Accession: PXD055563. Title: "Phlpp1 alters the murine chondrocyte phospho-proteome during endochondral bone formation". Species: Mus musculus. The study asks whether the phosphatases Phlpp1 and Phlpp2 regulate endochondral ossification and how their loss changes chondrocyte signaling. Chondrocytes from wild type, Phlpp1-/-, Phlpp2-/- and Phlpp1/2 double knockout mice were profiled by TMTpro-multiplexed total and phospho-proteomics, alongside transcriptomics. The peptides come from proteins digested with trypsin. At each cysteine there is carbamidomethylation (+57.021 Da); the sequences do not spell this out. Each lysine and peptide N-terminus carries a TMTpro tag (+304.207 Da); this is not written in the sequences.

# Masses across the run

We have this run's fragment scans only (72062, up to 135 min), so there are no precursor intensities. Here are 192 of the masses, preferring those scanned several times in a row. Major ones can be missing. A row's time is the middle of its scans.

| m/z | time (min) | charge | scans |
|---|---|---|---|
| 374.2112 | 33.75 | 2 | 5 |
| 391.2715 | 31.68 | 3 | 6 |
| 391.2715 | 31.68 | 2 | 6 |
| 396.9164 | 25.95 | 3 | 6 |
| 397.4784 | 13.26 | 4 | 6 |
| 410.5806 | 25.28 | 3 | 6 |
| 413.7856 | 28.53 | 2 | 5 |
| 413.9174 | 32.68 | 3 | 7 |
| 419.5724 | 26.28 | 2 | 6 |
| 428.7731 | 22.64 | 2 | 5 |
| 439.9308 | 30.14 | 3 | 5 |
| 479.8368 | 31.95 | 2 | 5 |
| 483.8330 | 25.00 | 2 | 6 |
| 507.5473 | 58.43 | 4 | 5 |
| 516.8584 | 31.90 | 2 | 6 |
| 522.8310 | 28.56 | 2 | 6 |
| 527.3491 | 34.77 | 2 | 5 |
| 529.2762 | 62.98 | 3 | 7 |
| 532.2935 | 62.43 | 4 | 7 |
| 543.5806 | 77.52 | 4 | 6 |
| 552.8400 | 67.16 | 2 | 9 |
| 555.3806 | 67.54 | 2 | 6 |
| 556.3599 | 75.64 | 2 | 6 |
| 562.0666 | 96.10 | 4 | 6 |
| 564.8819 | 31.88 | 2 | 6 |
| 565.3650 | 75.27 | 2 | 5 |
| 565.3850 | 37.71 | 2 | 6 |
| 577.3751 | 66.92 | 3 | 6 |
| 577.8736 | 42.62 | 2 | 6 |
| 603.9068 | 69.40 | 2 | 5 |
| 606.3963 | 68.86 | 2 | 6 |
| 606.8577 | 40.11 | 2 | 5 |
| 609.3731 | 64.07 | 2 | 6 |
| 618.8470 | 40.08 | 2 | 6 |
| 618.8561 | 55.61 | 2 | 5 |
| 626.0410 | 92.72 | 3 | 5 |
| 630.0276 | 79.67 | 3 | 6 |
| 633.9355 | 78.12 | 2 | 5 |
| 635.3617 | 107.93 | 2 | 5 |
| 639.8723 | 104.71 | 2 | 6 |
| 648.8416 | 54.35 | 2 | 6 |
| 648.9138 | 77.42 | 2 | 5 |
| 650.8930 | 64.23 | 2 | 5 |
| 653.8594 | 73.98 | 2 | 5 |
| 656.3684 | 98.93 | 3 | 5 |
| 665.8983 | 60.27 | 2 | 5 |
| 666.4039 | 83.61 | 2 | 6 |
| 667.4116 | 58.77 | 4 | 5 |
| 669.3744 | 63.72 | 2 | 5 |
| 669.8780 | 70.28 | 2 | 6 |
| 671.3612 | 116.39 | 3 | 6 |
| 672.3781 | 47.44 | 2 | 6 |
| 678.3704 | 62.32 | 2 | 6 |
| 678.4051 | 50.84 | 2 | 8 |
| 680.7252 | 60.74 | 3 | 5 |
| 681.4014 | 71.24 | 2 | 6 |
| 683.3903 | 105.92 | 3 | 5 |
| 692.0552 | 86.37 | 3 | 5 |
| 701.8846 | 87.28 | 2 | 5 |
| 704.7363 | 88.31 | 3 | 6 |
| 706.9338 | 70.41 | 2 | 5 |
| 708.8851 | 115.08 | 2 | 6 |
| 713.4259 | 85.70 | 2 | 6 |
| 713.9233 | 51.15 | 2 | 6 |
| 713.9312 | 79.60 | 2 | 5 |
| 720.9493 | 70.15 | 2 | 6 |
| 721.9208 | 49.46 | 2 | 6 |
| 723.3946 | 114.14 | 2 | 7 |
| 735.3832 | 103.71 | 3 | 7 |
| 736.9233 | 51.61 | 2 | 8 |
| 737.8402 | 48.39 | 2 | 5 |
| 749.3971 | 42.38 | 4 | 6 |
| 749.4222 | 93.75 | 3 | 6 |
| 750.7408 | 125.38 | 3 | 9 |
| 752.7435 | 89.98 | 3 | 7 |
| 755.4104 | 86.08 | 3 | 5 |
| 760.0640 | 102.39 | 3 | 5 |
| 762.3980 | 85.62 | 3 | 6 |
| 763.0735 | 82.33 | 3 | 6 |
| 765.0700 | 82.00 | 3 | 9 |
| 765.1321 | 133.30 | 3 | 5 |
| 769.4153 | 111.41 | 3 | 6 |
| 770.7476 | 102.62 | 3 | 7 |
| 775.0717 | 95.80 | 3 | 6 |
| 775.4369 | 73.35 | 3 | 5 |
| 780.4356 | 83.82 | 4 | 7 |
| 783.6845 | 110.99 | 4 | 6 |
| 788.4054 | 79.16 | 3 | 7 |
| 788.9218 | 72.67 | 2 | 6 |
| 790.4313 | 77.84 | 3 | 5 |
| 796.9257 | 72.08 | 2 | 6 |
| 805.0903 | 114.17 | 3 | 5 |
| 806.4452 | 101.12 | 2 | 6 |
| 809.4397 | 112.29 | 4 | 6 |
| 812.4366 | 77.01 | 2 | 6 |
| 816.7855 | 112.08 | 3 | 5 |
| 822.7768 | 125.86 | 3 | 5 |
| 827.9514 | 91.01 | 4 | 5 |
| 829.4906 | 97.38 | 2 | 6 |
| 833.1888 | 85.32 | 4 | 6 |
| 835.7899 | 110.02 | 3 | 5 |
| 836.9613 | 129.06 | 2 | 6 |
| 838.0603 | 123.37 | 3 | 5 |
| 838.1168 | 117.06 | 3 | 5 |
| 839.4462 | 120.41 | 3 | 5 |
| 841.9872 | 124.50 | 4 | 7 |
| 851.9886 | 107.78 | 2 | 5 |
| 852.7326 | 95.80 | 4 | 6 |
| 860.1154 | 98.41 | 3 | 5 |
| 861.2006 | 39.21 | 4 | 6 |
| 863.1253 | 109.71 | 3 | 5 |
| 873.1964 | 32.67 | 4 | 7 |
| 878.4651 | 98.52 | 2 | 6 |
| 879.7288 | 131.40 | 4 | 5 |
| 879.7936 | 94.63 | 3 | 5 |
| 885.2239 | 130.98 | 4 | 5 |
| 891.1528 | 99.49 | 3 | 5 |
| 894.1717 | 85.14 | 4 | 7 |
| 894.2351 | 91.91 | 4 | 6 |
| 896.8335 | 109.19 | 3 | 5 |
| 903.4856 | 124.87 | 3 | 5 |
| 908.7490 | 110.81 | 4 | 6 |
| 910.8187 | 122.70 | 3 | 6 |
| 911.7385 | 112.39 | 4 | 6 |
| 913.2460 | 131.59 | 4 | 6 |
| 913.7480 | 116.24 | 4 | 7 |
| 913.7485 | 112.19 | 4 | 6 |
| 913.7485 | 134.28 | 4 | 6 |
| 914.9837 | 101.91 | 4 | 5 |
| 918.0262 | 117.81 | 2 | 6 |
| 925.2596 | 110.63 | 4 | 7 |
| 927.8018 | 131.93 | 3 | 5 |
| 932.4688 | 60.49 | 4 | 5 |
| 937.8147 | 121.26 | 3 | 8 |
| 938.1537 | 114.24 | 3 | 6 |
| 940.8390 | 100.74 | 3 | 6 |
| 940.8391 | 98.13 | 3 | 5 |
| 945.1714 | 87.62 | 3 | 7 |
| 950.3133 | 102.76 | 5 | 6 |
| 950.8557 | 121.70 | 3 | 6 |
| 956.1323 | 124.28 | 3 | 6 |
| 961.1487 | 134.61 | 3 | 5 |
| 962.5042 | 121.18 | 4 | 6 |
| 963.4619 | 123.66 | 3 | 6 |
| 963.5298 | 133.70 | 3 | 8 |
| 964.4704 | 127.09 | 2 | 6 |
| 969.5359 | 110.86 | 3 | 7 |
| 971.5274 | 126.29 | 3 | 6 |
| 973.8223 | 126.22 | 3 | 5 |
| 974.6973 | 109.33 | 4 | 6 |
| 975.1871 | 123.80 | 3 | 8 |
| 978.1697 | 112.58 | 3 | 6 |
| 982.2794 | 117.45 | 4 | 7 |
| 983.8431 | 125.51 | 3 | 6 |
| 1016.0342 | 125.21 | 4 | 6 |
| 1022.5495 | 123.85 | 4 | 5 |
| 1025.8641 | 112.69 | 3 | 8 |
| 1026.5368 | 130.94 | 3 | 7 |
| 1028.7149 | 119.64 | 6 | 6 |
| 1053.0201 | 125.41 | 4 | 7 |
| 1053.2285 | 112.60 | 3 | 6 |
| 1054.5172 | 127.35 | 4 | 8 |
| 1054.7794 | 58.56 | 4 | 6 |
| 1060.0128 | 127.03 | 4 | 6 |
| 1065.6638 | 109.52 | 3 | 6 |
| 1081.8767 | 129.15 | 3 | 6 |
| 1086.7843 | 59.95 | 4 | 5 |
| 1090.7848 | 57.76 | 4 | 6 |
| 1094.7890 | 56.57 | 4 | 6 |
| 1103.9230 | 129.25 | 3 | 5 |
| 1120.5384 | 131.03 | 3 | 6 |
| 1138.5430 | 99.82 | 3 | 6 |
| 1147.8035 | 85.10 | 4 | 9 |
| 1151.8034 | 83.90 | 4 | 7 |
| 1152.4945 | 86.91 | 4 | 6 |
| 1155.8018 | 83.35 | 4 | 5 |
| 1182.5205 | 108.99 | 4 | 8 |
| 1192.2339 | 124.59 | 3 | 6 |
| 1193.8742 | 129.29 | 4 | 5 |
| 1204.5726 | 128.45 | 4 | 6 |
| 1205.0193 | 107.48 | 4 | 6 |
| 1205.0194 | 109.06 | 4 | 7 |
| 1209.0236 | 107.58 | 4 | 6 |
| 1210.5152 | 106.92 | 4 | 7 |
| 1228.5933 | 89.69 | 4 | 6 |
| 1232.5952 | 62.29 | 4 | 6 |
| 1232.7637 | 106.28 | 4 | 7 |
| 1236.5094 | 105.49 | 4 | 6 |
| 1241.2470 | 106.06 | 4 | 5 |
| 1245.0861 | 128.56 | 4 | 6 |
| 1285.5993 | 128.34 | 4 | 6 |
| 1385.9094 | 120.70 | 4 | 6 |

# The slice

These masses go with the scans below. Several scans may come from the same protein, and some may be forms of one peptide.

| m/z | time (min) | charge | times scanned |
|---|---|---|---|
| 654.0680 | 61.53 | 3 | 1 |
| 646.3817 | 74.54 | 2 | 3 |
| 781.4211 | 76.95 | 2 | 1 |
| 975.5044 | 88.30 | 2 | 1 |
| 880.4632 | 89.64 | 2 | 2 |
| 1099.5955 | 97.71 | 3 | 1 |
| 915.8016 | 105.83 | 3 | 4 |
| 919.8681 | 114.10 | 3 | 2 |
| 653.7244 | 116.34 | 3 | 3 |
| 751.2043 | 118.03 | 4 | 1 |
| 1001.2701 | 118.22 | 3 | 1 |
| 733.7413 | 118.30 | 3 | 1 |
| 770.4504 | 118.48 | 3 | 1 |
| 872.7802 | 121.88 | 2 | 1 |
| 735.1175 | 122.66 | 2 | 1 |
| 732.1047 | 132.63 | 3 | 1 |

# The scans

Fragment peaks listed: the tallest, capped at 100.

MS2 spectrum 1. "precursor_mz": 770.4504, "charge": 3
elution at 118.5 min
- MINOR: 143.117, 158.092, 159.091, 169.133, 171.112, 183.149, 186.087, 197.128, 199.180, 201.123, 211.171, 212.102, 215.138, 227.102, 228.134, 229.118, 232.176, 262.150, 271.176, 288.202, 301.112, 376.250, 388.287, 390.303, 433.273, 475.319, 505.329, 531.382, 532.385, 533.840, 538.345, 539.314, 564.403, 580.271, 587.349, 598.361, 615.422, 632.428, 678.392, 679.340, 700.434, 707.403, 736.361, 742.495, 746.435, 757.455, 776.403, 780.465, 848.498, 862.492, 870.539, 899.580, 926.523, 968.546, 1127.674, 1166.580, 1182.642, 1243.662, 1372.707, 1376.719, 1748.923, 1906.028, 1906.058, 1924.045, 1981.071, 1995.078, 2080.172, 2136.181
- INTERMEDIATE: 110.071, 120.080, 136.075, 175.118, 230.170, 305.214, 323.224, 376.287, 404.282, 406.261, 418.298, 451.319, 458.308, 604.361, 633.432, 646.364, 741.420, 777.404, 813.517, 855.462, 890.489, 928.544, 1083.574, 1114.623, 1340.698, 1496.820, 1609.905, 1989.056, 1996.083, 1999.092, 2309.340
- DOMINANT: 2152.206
Match: VTKEEWDIIEGLIR [99%]
Protein: 2,4-dienoyl-CoA reductase [(3E)-enoyl-CoA-producing], mitochondrial (Decr1, Q9CQ62)
Peak labels: 158.092 (y1-17), 159.091 (W immonium), 175.118 (y1), 271.176 (y2-17), 288.202 (y2), 305.214 (tag ion), 376.287 (a1), 404.282 (b1), 458.308 (y4), 505.329 (b2), 533.840 (b4^2+), 587.349 (y5), 598.361 (b5^2+), 700.434 (y6), 813.517 (y7), 926.523 (b10^2+), 928.544 (y8), 1114.623 (y9), 1243.662 (y10), 1372.707 (y11), 1496.820 (b7), 1609.905 (b8), 1906.058 (y13), 2309.340 (precursor)

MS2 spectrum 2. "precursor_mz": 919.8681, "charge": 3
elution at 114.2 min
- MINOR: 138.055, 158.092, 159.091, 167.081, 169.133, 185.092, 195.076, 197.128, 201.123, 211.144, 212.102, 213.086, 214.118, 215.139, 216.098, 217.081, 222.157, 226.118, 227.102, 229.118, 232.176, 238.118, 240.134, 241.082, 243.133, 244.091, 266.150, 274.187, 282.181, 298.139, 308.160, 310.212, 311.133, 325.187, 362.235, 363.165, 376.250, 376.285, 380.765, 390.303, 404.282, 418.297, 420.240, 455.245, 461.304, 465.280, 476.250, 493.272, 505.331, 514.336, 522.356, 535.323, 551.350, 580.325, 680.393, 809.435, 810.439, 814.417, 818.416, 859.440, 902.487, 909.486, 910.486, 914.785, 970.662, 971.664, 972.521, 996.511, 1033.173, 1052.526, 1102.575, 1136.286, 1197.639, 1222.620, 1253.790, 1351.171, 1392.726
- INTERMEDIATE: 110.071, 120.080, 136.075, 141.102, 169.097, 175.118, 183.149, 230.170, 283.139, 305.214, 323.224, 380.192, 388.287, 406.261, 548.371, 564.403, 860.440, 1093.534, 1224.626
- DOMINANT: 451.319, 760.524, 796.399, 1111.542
Match: TSSTDLSDIPALPANPIPVIK [99%]
Protein: Poly(A) polymerase alpha (Papola, Q61183)
Peak labels: 141.102 (internal-PA-28), 169.097 (internal-PA), 169.133 (internal-PV-28), 183.149 (internal-IP-28), 197.128 (internal-PV), 201.123 (internal-LS), 211.144 (internal-IP), 212.102 (internal-NP), 217.081 (internal-TD), 229.118 (internal-DL), 282.181 (internal-IPA), 283.139 (internal-PAN), 305.214 (tag ion), 310.212 (internal-IPV), 325.187 (internal-NPI), 380.192 (internal-PANP), 380.765 (y4^2+), 406.261 (b1), 451.319 (y1), 493.272 (internal-PANPI), 564.403 (y2), 580.325 (b3), 760.524 (y4), 796.399 (b5), 909.486 (b6), 910.486 (b6 13C), 970.662 (y6), 996.511 (b7), 1093.534 (b8-18), 1111.542 (b8), 1224.626 (b9), 1392.726 (b11)
Probably co-isolated: VFEEM(+15.99)NVDLQEELPSLWNSR/3 at m/z 919.12, with 175.118 (y1), 551.350 (b2), 680.393 (b3), 809.435 (b4), 859.440 (y7), 972.521 (y8)

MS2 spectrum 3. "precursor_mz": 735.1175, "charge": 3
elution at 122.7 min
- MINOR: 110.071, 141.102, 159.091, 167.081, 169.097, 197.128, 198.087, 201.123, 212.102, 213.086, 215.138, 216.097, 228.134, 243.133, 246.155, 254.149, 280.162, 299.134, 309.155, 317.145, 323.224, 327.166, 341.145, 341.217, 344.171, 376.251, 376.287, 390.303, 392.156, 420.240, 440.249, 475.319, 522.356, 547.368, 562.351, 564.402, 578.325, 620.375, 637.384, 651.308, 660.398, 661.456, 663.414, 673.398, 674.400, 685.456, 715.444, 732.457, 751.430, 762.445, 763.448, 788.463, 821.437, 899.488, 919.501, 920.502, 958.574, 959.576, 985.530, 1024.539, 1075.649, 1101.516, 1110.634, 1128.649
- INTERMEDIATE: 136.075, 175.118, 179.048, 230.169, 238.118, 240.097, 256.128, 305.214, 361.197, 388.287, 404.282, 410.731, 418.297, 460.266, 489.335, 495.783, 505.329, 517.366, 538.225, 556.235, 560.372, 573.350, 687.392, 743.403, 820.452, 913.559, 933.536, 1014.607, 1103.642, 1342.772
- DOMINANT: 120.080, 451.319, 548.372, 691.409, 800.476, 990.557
Match: LAAMELGLPASALLPK [99%]
Protein: Asparagine synthetase domain-containing protein 1 (Asnsd1, Q8BFS9)
Peak labels: 238.118 (internal-PAS-18), 256.128 (internal-PAS), 305.214 (tag ion), 327.166 (internal-PASA), 390.303 (a1), 418.297 (b1), 440.249 (internal-PASAL), 451.319 (y1), 489.335 (b2), 548.372 (y2), 560.372 (b3), 661.456 (y3), 663.414 (a4), 673.398 (b4-18), 691.409 (b4), 820.452 (b5), 933.536 (b6), 990.557 (b7), 1075.649 (a8), 1103.642 (b8)

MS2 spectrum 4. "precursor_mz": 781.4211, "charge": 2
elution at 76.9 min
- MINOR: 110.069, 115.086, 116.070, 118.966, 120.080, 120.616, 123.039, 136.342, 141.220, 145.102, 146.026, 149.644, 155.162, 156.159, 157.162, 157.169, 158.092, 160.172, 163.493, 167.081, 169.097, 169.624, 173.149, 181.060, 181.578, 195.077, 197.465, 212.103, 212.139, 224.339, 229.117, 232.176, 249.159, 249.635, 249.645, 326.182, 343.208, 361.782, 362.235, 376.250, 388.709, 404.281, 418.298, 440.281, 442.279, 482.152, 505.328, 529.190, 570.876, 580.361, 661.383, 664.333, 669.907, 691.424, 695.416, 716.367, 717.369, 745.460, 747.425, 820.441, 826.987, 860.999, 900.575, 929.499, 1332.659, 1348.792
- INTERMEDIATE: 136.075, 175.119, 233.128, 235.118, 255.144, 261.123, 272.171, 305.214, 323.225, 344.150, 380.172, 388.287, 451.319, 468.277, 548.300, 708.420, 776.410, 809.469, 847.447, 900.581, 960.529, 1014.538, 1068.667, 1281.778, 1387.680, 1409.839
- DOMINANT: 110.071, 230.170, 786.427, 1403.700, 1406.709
Match: GADIDALCVAPR [99%]
Protein: Poly(A) polymerase alpha (Papola, Q61183) (or a close relative)
Peak labels: 158.092 (y1-17), 175.119 (y1), 255.144 (y2-17), 272.171 (y2), 305.214 (tag ion), 326.182 (y3-17), 343.208 (y3), 362.235 (b1), 442.279 (y4), 548.300 (b3), 661.383 (b4), 776.410 (b5), 786.427 (y7), 847.447 (b6), 960.529 (b7), 1014.538 (y9)

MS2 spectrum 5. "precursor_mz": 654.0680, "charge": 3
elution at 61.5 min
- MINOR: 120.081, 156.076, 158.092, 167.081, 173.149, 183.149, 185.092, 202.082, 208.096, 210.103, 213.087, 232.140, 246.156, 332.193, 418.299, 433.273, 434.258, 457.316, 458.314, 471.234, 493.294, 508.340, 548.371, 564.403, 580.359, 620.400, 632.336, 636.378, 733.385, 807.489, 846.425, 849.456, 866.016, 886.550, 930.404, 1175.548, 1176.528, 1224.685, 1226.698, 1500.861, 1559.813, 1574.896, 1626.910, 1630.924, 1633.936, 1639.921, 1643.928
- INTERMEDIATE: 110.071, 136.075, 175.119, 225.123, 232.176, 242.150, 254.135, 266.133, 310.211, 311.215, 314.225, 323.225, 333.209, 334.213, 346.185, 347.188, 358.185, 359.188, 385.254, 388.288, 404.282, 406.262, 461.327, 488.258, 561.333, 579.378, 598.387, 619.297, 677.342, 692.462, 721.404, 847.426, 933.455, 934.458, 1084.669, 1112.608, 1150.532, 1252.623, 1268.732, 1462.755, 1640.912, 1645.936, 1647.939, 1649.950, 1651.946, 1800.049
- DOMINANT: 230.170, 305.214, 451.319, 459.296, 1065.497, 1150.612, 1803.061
Match: TSIDKDIQK [90%]
Protein: Remodeling and spacing factor 1 (Rsf1, E9PWW9)
Peak labels: 305.214 (tag ion), 406.262 (b1), 451.319 (y1), 493.294 (b2), 579.378 (y2), 620.400 (y5^2+), 692.462 (y3), 721.404 (b4), 807.489 (y4), 1268.732 (b6)

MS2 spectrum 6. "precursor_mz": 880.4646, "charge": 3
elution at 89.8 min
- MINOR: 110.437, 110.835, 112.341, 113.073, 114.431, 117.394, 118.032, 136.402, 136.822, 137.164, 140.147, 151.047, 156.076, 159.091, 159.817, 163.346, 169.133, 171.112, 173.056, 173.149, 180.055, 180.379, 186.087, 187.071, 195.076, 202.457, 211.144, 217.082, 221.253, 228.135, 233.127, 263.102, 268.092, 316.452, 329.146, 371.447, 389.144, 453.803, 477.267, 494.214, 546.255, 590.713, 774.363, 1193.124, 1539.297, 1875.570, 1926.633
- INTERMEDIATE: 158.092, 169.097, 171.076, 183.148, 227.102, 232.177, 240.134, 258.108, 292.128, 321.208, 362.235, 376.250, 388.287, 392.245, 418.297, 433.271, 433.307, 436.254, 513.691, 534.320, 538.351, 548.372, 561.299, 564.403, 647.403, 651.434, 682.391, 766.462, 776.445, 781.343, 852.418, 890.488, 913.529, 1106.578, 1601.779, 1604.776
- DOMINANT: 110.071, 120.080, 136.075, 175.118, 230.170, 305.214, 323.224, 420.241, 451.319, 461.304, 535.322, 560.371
Match: no reliable match

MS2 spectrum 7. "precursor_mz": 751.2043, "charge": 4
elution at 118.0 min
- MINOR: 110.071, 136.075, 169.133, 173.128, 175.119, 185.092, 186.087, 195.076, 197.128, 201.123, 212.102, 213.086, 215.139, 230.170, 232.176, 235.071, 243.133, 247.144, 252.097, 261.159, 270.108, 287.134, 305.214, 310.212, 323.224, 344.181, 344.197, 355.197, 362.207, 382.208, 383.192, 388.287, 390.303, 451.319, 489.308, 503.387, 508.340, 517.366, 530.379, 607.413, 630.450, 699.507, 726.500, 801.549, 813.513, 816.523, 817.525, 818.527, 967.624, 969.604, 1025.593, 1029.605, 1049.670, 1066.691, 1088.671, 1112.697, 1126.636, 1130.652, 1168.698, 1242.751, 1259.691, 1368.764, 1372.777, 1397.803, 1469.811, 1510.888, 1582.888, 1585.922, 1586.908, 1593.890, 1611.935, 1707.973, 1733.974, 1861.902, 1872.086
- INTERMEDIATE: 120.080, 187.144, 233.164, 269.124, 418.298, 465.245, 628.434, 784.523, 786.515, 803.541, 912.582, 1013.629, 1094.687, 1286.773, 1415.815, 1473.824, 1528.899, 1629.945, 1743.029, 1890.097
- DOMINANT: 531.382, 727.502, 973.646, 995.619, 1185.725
Match: LLPVGQTVFITIETPDGIPVKR [99%]
Protein: Complement C3 (C3, Q2UVX4, Bos taurus), a common contaminant
Peak labels: 120.080 (F immonium), 169.133 (internal-PV-28), 173.128 (internal-TV-28), 175.119 (y1), 185.092 (internal-PD-28), 186.087 (internal-GQ), 187.144 (internal-IT-28), 197.128 (internal-PV), 201.123 (internal-TV), 213.086 (internal-PD), 215.139 (internal-IT), 233.164 (internal-FI-28), 243.133 (internal-IE), 247.144 (internal-VF), 261.159 (internal-FI), 269.124 (internal-GQT-18), 270.108 (internal-PDG), 287.134 (internal-GQT), 305.214 (tag ion), 310.212 (internal-LPV), 344.181 (internal-TIE), 344.197 (internal-FIT-18), 362.207 (internal-FIT), 382.208 (internal-PVGQ), 383.192 (internal-PDGI), 390.303 (a1), 418.298 (b1), 503.387 (a2), 531.382 (b2), 628.434 (b3), 699.507 (a4), 727.502 (b4), 784.523 (b5), 786.515 (y4-17), 803.541 (y4), 912.582 (b6), 973.646 (y6), 995.619 (b7-18), 1013.629 (b7), 1088.671 (y7), 1094.687 (b8-18), 1112.697 (b8), 1168.698 (y8-17), 1185.725 (y8), 1286.773 (y9), 1397.803 (y10-18), 1415.815 (y10), 1510.888 (y11-18), 1528.899 (y11), 1611.935 (y12-18), 1629.945 (y12), 1743.029 (y13), 1872.086 (y14-18), 1890.097 (y14)

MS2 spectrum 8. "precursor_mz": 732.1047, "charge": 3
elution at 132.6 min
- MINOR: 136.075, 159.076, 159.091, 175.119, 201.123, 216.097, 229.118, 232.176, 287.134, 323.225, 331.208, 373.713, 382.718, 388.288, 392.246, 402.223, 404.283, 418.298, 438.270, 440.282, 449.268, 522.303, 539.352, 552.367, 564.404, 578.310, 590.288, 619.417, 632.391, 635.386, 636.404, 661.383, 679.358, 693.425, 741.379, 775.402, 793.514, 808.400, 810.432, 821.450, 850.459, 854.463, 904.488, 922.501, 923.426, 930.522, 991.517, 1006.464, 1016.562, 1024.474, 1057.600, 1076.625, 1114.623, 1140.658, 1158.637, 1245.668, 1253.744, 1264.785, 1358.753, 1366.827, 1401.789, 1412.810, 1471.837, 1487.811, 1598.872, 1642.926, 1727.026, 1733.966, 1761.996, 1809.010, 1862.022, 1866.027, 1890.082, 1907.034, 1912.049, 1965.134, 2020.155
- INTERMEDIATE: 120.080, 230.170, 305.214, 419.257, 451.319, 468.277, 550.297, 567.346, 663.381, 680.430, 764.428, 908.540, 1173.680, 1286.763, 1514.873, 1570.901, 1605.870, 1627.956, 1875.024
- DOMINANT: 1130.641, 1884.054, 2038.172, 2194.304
Match: YVILDIPLLFETK and a sodium ion in place of a proton (+21.982 Da), position not fixed by the fragments [90%]
Protein: Dephospho-CoA kinase domain-containing protein (Dcakd, Q8BHC4)
Peak labels: 120.080 (F immonium), 136.075 (Y immonium), 305.214 (tag ion), 440.282 (a1), 451.319 (y1), 468.277 (b1), 539.352 (a2), 552.367 (y2), 567.346 (b2), 680.430 (b3), 793.514 (b4), 930.522 (b5), 1140.658 (b7), 1253.744 (b8), 1264.785 (y8), 1366.827 (b9), 1401.789 (y9), 1514.873 (y10), 1627.956 (y11), 1642.926 (b11), 1727.026 (y12), 2194.304 (precursor)

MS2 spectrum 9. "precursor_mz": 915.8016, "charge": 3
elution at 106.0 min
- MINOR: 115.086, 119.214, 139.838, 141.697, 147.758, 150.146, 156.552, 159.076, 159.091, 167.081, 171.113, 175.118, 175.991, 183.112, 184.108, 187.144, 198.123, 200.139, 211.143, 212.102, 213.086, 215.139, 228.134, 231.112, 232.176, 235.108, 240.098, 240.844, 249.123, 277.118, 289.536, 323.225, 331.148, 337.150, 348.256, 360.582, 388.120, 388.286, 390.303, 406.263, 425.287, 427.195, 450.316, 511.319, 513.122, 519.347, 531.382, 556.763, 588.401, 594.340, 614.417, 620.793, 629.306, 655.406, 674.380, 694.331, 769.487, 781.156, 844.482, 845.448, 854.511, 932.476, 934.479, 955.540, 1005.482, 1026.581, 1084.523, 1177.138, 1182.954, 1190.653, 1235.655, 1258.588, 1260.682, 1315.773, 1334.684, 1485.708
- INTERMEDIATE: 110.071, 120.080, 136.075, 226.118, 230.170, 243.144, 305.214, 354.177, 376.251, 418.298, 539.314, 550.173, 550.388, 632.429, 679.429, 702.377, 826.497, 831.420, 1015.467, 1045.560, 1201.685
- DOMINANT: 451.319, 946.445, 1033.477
Match: AYYEDSPQQVFSAEFEVK [99%]
Protein: Complement C3 (C3, Q2UVX4, Bos taurus), a common contaminant
Peak labels: 120.080 (F immonium), 136.075 (Y immonium), 159.076 (internal-SA), 198.123 (internal-PQ-28), 200.139 (internal-QV-28), 226.118 (internal-PQ), 228.134 (internal-QV), 235.108 (internal-FS), 249.123 (internal-EF-28), 277.118 (internal-EF), 305.214 (tag ion), 348.256 (a1), 354.177 (internal-PQQ), 376.251 (b1), 451.319 (y1), 511.319 (a2), 539.314 (b2), 550.388 (y2), 674.380 (a3), 679.429 (y3), 702.377 (b3), 826.497 (y4), 831.420 (b4), 946.445 (b5), 955.540 (y5), 1005.482 (a6), 1015.467 (b6-18), 1026.581 (y6), 1033.477 (b6), 1258.588 (b8), 1260.682 (y8), 1485.708 (b10)

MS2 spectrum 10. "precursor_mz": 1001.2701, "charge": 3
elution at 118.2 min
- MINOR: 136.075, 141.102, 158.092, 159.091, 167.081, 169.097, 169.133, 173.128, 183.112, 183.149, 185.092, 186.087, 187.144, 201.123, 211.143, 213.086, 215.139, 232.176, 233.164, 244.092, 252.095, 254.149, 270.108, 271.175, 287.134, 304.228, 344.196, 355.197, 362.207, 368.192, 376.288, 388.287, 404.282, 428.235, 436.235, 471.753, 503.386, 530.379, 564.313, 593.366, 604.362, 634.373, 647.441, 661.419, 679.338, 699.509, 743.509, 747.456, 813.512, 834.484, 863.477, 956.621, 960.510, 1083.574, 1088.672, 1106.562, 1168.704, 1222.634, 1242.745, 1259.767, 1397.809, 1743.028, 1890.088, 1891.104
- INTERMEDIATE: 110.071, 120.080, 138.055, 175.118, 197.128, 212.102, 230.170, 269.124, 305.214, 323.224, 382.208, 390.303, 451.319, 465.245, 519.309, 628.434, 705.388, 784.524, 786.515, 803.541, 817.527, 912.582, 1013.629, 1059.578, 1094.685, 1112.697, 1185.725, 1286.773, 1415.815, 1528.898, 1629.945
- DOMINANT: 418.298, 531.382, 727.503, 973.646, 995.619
Same neutral mass as scan 7, at another charge and at about the same time. Shared peaks include that scan's y7, y8, y9, y10, y11, y12, y13 and y14.
Match: LLPVGQTVFITIETPDGIPVKR [99%]
Protein: Complement C3 (C3, Q2UVX4, Bos taurus), a common contaminant
Peak labels: 120.080 (F immonium), 158.092 (y1-17), 169.133 (internal-PV-28), 173.128 (internal-TV-28), 175.118 (y1), 183.112 (internal-TV-18), 183.149 (internal-LP-28), 185.092 (internal-PD-28), 186.087 (internal-GQ), 187.144 (internal-IT-28), 197.128 (internal-PV), 201.123 (internal-TV), 211.143 (internal-LP), 213.086 (internal-PD), 215.139 (internal-IT), 254.149 (internal-PVG), 269.124 (internal-GQT-18), 270.108 (internal-PDG), 287.134 (internal-GQT), 305.214 (tag ion), 344.196 (internal-FIT-18), 362.207 (internal-FIT), 382.208 (internal-PVGQ), 390.303 (a1), 418.298 (b1), 503.386 (a2), 531.382 (b2), 593.366 (y8^2+), 628.434 (b3), 699.509 (a4), 727.503 (b4), 784.524 (b5), 786.515 (y4-17), 803.541 (y4), 912.582 (b6), 956.621 (y6-17), 973.646 (y6), 995.619 (b7-18), 1013.629 (b7), 1088.672 (y7), 1094.685 (b8-18), 1112.697 (b8), 1168.704 (y8-17), 1185.725 (y8), 1242.745 (b9-17), 1259.767 (b9), 1286.773 (y9), 1397.809 (y10-18), 1415.815 (y10), 1528.898 (y11), 1629.945 (y12), 1743.028 (y13), 1890.088 (y14), 1891.104 (y14 13C)

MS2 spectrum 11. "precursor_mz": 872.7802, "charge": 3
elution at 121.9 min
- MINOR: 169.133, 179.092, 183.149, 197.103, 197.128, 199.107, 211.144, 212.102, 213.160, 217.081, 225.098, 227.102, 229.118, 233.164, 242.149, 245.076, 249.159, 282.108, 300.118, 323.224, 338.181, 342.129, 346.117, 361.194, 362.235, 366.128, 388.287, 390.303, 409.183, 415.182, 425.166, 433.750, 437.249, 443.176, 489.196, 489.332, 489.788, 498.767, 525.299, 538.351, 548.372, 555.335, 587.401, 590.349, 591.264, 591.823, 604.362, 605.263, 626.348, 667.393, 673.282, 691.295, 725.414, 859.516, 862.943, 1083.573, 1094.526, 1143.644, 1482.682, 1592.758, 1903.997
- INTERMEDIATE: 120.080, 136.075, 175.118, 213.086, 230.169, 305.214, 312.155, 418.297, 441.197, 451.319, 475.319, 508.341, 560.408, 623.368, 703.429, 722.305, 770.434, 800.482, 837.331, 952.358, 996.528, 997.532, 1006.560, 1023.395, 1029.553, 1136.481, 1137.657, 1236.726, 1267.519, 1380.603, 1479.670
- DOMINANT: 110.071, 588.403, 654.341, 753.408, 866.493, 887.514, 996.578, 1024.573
Match: LGIPDSHIVLMLADDMACNAR [99%]
Protein: GPI-anchor transamidase (Pigk, Q9CXY9)
Peak labels: 110.071 (H immonium), 175.118 (y1), 183.149 (internal-IP-28), 197.103 (internal-SH-28), 211.144 (internal-IP), 213.086 (internal-PD), 213.160 (internal-IV), 225.098 (internal-SH), 282.108 (internal-PDS-18), 300.118 (internal-PDS), 305.214 (tag ion), 338.181 (internal-SHI), 346.117 (internal-ACN), 390.303 (a1), 415.182 (internal-LADD), 418.297 (b1), 437.249 (internal-SHIV), 475.319 (b2), 560.408 (a3), 588.403 (b3), 591.264 (y5), 722.305 (y6), 800.482 (b5), 837.331 (y7), 859.516 (a6), 887.514 (b6), 952.358 (y8), 996.578 (a7), 1006.560 (b7-18), 1023.395 (y9), 1024.573 (b7), 1136.481 (y10), 1137.657 (b8), 1236.726 (b9), 1267.519 (y11), 1380.603 (y12), 1479.670 (y13), 1592.758 (y14)

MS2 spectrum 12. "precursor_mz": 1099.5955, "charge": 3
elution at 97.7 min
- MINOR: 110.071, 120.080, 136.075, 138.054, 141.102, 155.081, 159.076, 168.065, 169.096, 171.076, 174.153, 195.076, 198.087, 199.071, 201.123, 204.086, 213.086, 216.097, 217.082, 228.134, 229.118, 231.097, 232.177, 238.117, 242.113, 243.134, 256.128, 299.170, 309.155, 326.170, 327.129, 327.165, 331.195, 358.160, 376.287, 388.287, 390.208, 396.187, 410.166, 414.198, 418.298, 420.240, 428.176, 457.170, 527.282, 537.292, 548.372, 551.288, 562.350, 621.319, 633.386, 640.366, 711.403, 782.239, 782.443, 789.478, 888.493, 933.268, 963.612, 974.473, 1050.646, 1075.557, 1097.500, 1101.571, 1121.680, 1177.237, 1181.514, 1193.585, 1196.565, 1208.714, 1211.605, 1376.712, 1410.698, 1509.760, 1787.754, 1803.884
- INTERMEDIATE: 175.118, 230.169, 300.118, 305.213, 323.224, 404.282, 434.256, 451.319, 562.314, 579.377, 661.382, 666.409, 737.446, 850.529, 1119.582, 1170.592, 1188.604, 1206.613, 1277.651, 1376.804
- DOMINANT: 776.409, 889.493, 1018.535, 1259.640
Match: EQVDLETSAVQSETVPASASLLASQK [99%]
Protein: Poly(A) polymerase alpha (Papola, Q61183)
Peak labels: 141.102 (internal-PA-28), 159.076 (internal-SA), 169.096 (internal-PA), 198.087 (internal-QS-18), 199.071 (internal-SE-18), 201.123 (internal-TV), 213.086 (internal-ET-18), 216.097 (internal-QS), 217.082 (internal-SE), 228.134 (internal-QV), 229.118 (internal-DL), 231.097 (internal-ET), 238.117 (internal-PAS-18), 243.134 (internal-LE), 256.128 (internal-PAS), 299.170 (internal-AVQ), 305.213 (tag ion), 327.165 (internal-PASA), 358.160 (internal-DLE), 414.198 (internal-PASAS), 434.256 (b1), 451.319 (y1), 527.282 (internal-PASASL), 562.314 (b2), 562.350 (y2-17), 579.377 (y2), 633.386 (a3), 661.382 (b3), 666.409 (y3), 737.446 (y4), 776.409 (b4), 850.529 (y5), 888.493 (y15-17^2+), 889.493 (b5), 963.612 (y6), 1018.535 (b6), 1050.646 (y7), 1101.571 (b7-18), 1119.582 (b7), 1121.680 (y8), 1188.604 (b8-18), 1206.613 (b8), 1208.714 (y9), 1259.640 (b9-18), 1277.651 (b9), 1376.712 (b10), 1376.804 (y11), 1803.884 (b14-18)

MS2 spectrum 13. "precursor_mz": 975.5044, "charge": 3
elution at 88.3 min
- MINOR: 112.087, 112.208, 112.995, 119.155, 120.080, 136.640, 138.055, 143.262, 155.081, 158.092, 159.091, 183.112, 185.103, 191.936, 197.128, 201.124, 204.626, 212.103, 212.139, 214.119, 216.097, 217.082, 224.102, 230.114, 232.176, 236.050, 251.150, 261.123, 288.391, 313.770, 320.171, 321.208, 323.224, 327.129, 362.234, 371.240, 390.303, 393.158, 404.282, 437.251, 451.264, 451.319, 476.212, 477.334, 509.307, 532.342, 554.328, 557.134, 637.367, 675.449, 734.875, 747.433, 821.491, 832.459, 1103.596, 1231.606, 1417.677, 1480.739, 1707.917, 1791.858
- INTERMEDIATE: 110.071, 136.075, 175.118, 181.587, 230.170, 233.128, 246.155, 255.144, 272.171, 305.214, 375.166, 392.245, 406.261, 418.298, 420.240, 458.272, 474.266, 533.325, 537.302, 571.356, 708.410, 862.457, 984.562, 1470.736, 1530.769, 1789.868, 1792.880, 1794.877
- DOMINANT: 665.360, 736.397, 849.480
Match: TMQALPYNTQGNSNNYLHLSVPR as its M+2 isotope [98%]
Protein: Complement C3 (C3, Q2UVX4, Bos taurus), a common contaminant
Peak labels: 110.071 (H immonium), 112.087 (R-17 immonium), 136.075 (Y immonium), 158.092 (y1-17), 175.118 (y1), 183.112 (internal-LS-18), 197.128 (internal-VP), 201.124 (internal-LS), 212.103 (internal-TQ-18), 216.097 (internal-NT), 230.114 (internal-TQ), 233.128 (internal-PY-28), 251.150 (internal-LH), 255.144 (y2-17), 261.123 (internal-PY), 272.171 (y2), 305.214 (tag ion), 371.240 (y3), 375.166 (internal-PYN), 406.261 (b1), 437.251 (internal-HLSV), 451.264 (internal-LHLS), 458.272 (y4), 476.212 (internal-PYNT), 509.307 (a2), 537.302 (b2), 554.328 (y5-17), 571.356 (y5), 637.367 (a3), 665.360 (b3), 708.410 (y6), 736.397 (b4), 821.491 (y7), 832.459 (b5-17), 849.480 (b5), 984.562 (y8), 1470.736 (y13)

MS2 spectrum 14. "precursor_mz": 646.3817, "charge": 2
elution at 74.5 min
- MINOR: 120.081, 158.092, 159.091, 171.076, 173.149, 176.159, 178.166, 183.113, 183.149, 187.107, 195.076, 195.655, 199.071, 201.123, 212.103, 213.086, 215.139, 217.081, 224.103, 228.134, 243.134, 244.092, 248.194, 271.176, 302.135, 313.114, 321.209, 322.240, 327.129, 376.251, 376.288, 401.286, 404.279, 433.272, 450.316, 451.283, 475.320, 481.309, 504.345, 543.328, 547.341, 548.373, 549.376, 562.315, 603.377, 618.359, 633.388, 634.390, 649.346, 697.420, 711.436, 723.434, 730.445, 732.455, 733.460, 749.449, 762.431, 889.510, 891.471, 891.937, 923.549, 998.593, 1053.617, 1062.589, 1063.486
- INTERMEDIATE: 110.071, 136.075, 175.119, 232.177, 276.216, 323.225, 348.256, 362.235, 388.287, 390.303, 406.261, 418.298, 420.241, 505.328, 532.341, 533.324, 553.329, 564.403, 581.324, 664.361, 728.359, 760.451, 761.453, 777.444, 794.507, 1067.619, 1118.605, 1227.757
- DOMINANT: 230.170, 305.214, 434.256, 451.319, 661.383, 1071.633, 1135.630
Match: QESLELIR [90%]
Protein: Complement C3 (C3, Q2UVX4, Bos taurus), a common contaminant
Peak labels: 158.092 (y1-17), 175.119 (y1), 271.176 (y2-17), 305.214 (tag ion), 401.286 (y3), 433.272 (b1), 562.315 (b2), 649.346 (b3), 730.445 (y6), 762.431 (b4), 891.471 (b5)

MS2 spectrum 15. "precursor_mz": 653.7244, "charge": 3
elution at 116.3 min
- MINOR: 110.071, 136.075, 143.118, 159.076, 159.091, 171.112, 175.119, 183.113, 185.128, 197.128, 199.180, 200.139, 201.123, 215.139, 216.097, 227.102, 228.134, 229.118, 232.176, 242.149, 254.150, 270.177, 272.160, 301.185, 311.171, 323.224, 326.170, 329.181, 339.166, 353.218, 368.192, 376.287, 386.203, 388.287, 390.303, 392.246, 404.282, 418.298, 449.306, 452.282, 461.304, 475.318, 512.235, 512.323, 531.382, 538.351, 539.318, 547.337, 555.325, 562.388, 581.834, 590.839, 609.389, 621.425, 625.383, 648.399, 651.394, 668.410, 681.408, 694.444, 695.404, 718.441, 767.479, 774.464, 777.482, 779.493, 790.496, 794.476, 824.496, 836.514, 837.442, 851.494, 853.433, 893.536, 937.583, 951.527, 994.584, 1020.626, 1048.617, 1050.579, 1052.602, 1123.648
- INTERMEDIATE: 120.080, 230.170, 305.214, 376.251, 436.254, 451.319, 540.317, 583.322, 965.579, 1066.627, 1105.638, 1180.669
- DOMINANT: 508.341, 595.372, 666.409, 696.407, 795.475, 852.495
Match: MFLVGLTGGIASGK [99%]
Protein: Dephospho-CoA kinase domain-containing protein (Dcakd, Q8BHC4)
Peak labels: 120.080 (F immonium), 143.118 (internal-GL-28), 159.076 (internal-TG), 171.112 (internal-GL), 185.128 (internal-IA), 197.128 (internal-LT-18), 215.139 (internal-LT), 216.097 (internal-TGG), 228.134 (internal-GGI), 242.149 (internal-GIA), 254.150 (internal-GLT-18), 272.160 (internal-GLT), 305.214 (tag ion), 329.181 (internal-GLTG), 436.254 (b1), 451.319 (y1), 508.341 (y2), 555.325 (a2), 583.322 (b2), 595.372 (y3), 648.399 (y4-18), 666.409 (y4), 668.410 (a3), 696.407 (b3), 767.479 (a4), 779.493 (y5), 795.475 (b4), 824.496 (a5), 836.514 (y6), 852.495 (b5), 893.536 (y7), 937.583 (a6), 965.579 (b6), 994.584 (y8), 1048.617 (b7-18), 1066.627 (b7), 1105.638 (b8-18), 1123.648 (b8), 1180.669 (b9)

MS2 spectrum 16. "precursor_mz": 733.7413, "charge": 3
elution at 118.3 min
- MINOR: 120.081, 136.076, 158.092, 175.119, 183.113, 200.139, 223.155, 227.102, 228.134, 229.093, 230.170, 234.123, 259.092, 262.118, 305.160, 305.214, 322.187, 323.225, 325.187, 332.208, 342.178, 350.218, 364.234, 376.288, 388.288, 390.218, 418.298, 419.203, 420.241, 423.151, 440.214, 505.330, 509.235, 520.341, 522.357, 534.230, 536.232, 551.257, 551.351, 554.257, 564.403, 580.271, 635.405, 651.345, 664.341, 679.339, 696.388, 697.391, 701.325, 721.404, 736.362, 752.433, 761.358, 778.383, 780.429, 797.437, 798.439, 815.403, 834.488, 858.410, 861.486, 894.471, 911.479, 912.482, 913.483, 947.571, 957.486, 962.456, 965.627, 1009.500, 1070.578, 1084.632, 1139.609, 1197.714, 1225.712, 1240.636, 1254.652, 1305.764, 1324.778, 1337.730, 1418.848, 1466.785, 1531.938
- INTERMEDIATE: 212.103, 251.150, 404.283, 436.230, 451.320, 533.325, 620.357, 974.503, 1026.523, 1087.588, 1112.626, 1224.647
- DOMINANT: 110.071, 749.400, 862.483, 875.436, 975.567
Match: VTDEILHLVPNIDNFR [99%]
Protein: Poly(A) polymerase alpha (Papola, Q61183)
Peak labels: 110.071 (H immonium), 120.081 (F immonium), 158.092 (y1-17), 175.119 (y1), 200.139 (internal-NI-28), 212.103 (internal-PN), 223.155 (internal-LH-28), 228.134 (internal-NI), 234.123 (internal-NF-28), 251.150 (internal-LH), 262.118 (internal-NF), 305.160 (y2-17), 305.214 (tag ion), 322.187 (y2), 325.187 (internal-PNI), 350.218 (internal-HLV), 364.234 (internal-ILH), 376.288 (a1), 404.283 (b1), 419.203 (y3-17), 436.230 (y3), 440.214 (internal-PNID), 505.330 (b2), 534.230 (y4-17), 551.257 (y4), 554.257 (internal-PNIDN), 620.357 (b3), 664.341 (y5), 701.325 (internal-PNIDNF), 721.404 (a4), 749.400 (b4), 761.358 (y6-17), 778.383 (y6), 834.488 (a5), 858.410 (y7-17), 862.483 (b5), 875.436 (y7), 947.571 (a6), 957.486 (y8-17), 974.503 (y8), 975.567 (b6), 1084.632 (a7), 1087.588 (y9), 1112.626 (b7), 1197.714 (a8), 1224.647 (y10), 1225.712 (b8), 1324.778 (b9), 1337.730 (y11)

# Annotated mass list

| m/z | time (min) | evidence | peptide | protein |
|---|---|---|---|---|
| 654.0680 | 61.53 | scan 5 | TSIDKDIQK | Rsf1 |
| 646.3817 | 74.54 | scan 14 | QESLELIR | C3 of Bos taurus, a contaminant |
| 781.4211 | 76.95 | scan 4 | GADIDALCVAPR | Papola (or a close relative) |
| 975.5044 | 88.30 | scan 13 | TMQALPYNTQGNSNNYLHLSVPR as its M+2 isotope | C3 of Bos taurus, a contaminant |
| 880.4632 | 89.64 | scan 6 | unlabelled | - |
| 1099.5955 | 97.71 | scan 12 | EQVDLETSAVQSETVPASASLLASQK | Papola |
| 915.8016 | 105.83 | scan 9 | AYYEDSPQQVFSAEFEVK | C3 of Bos taurus, a contaminant |
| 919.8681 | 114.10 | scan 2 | TSSTDLSDIPALPANPIPVIK | Papola |
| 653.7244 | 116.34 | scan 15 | MFLVGLTGGIASGK | Dcakd |
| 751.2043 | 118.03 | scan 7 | LLPVGQTVFITIETPDGIPVKR | C3 of Bos taurus, a contaminant |
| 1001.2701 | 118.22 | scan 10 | LLPVGQTVFITIETPDGIPVKR | C3 of Bos taurus, a contaminant |
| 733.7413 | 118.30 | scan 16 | VTDEILHLVPNIDNFR | Papola |
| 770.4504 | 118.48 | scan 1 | VTKEEWDIIEGLIR | Decr1 |
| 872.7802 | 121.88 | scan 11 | LGIPDSHIVLMLADDMACNAR | Pigk |
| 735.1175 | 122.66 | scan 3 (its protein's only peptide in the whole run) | LAAMELGLPASALLPK | Asnsd1 (rests on one peptide) |
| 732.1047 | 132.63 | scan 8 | YVILDIPLLFETK and a sodium ion in place of a proton (+21.982 Da), position not fixed by the fragments | Dcakd |

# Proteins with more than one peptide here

- Scans 2, 4, 12 and 16: 4 peptides of Poly(A) polymerase alpha (Papola, Q61183). These scans cover residues 111-122, 206-221 and 684-730 of its 739 residues. 1 of the peptides could also come from a close relative.
- Scans 7, 9, 10, 13 and 14: 4 peptides of Complement C3 (C3, Q2UVX4, Bos taurus), a common contaminant. These scans cover residues 155-176, 207-224, 438-460 and 1042-1049 of its 1661 residues.
- Scans 8 and 15: 2 peptides of Dephospho-CoA kinase domain-containing protein (Dcakd, Q8BHC4). These scans cover residues 1-14 and 109-121 of its 231 residues.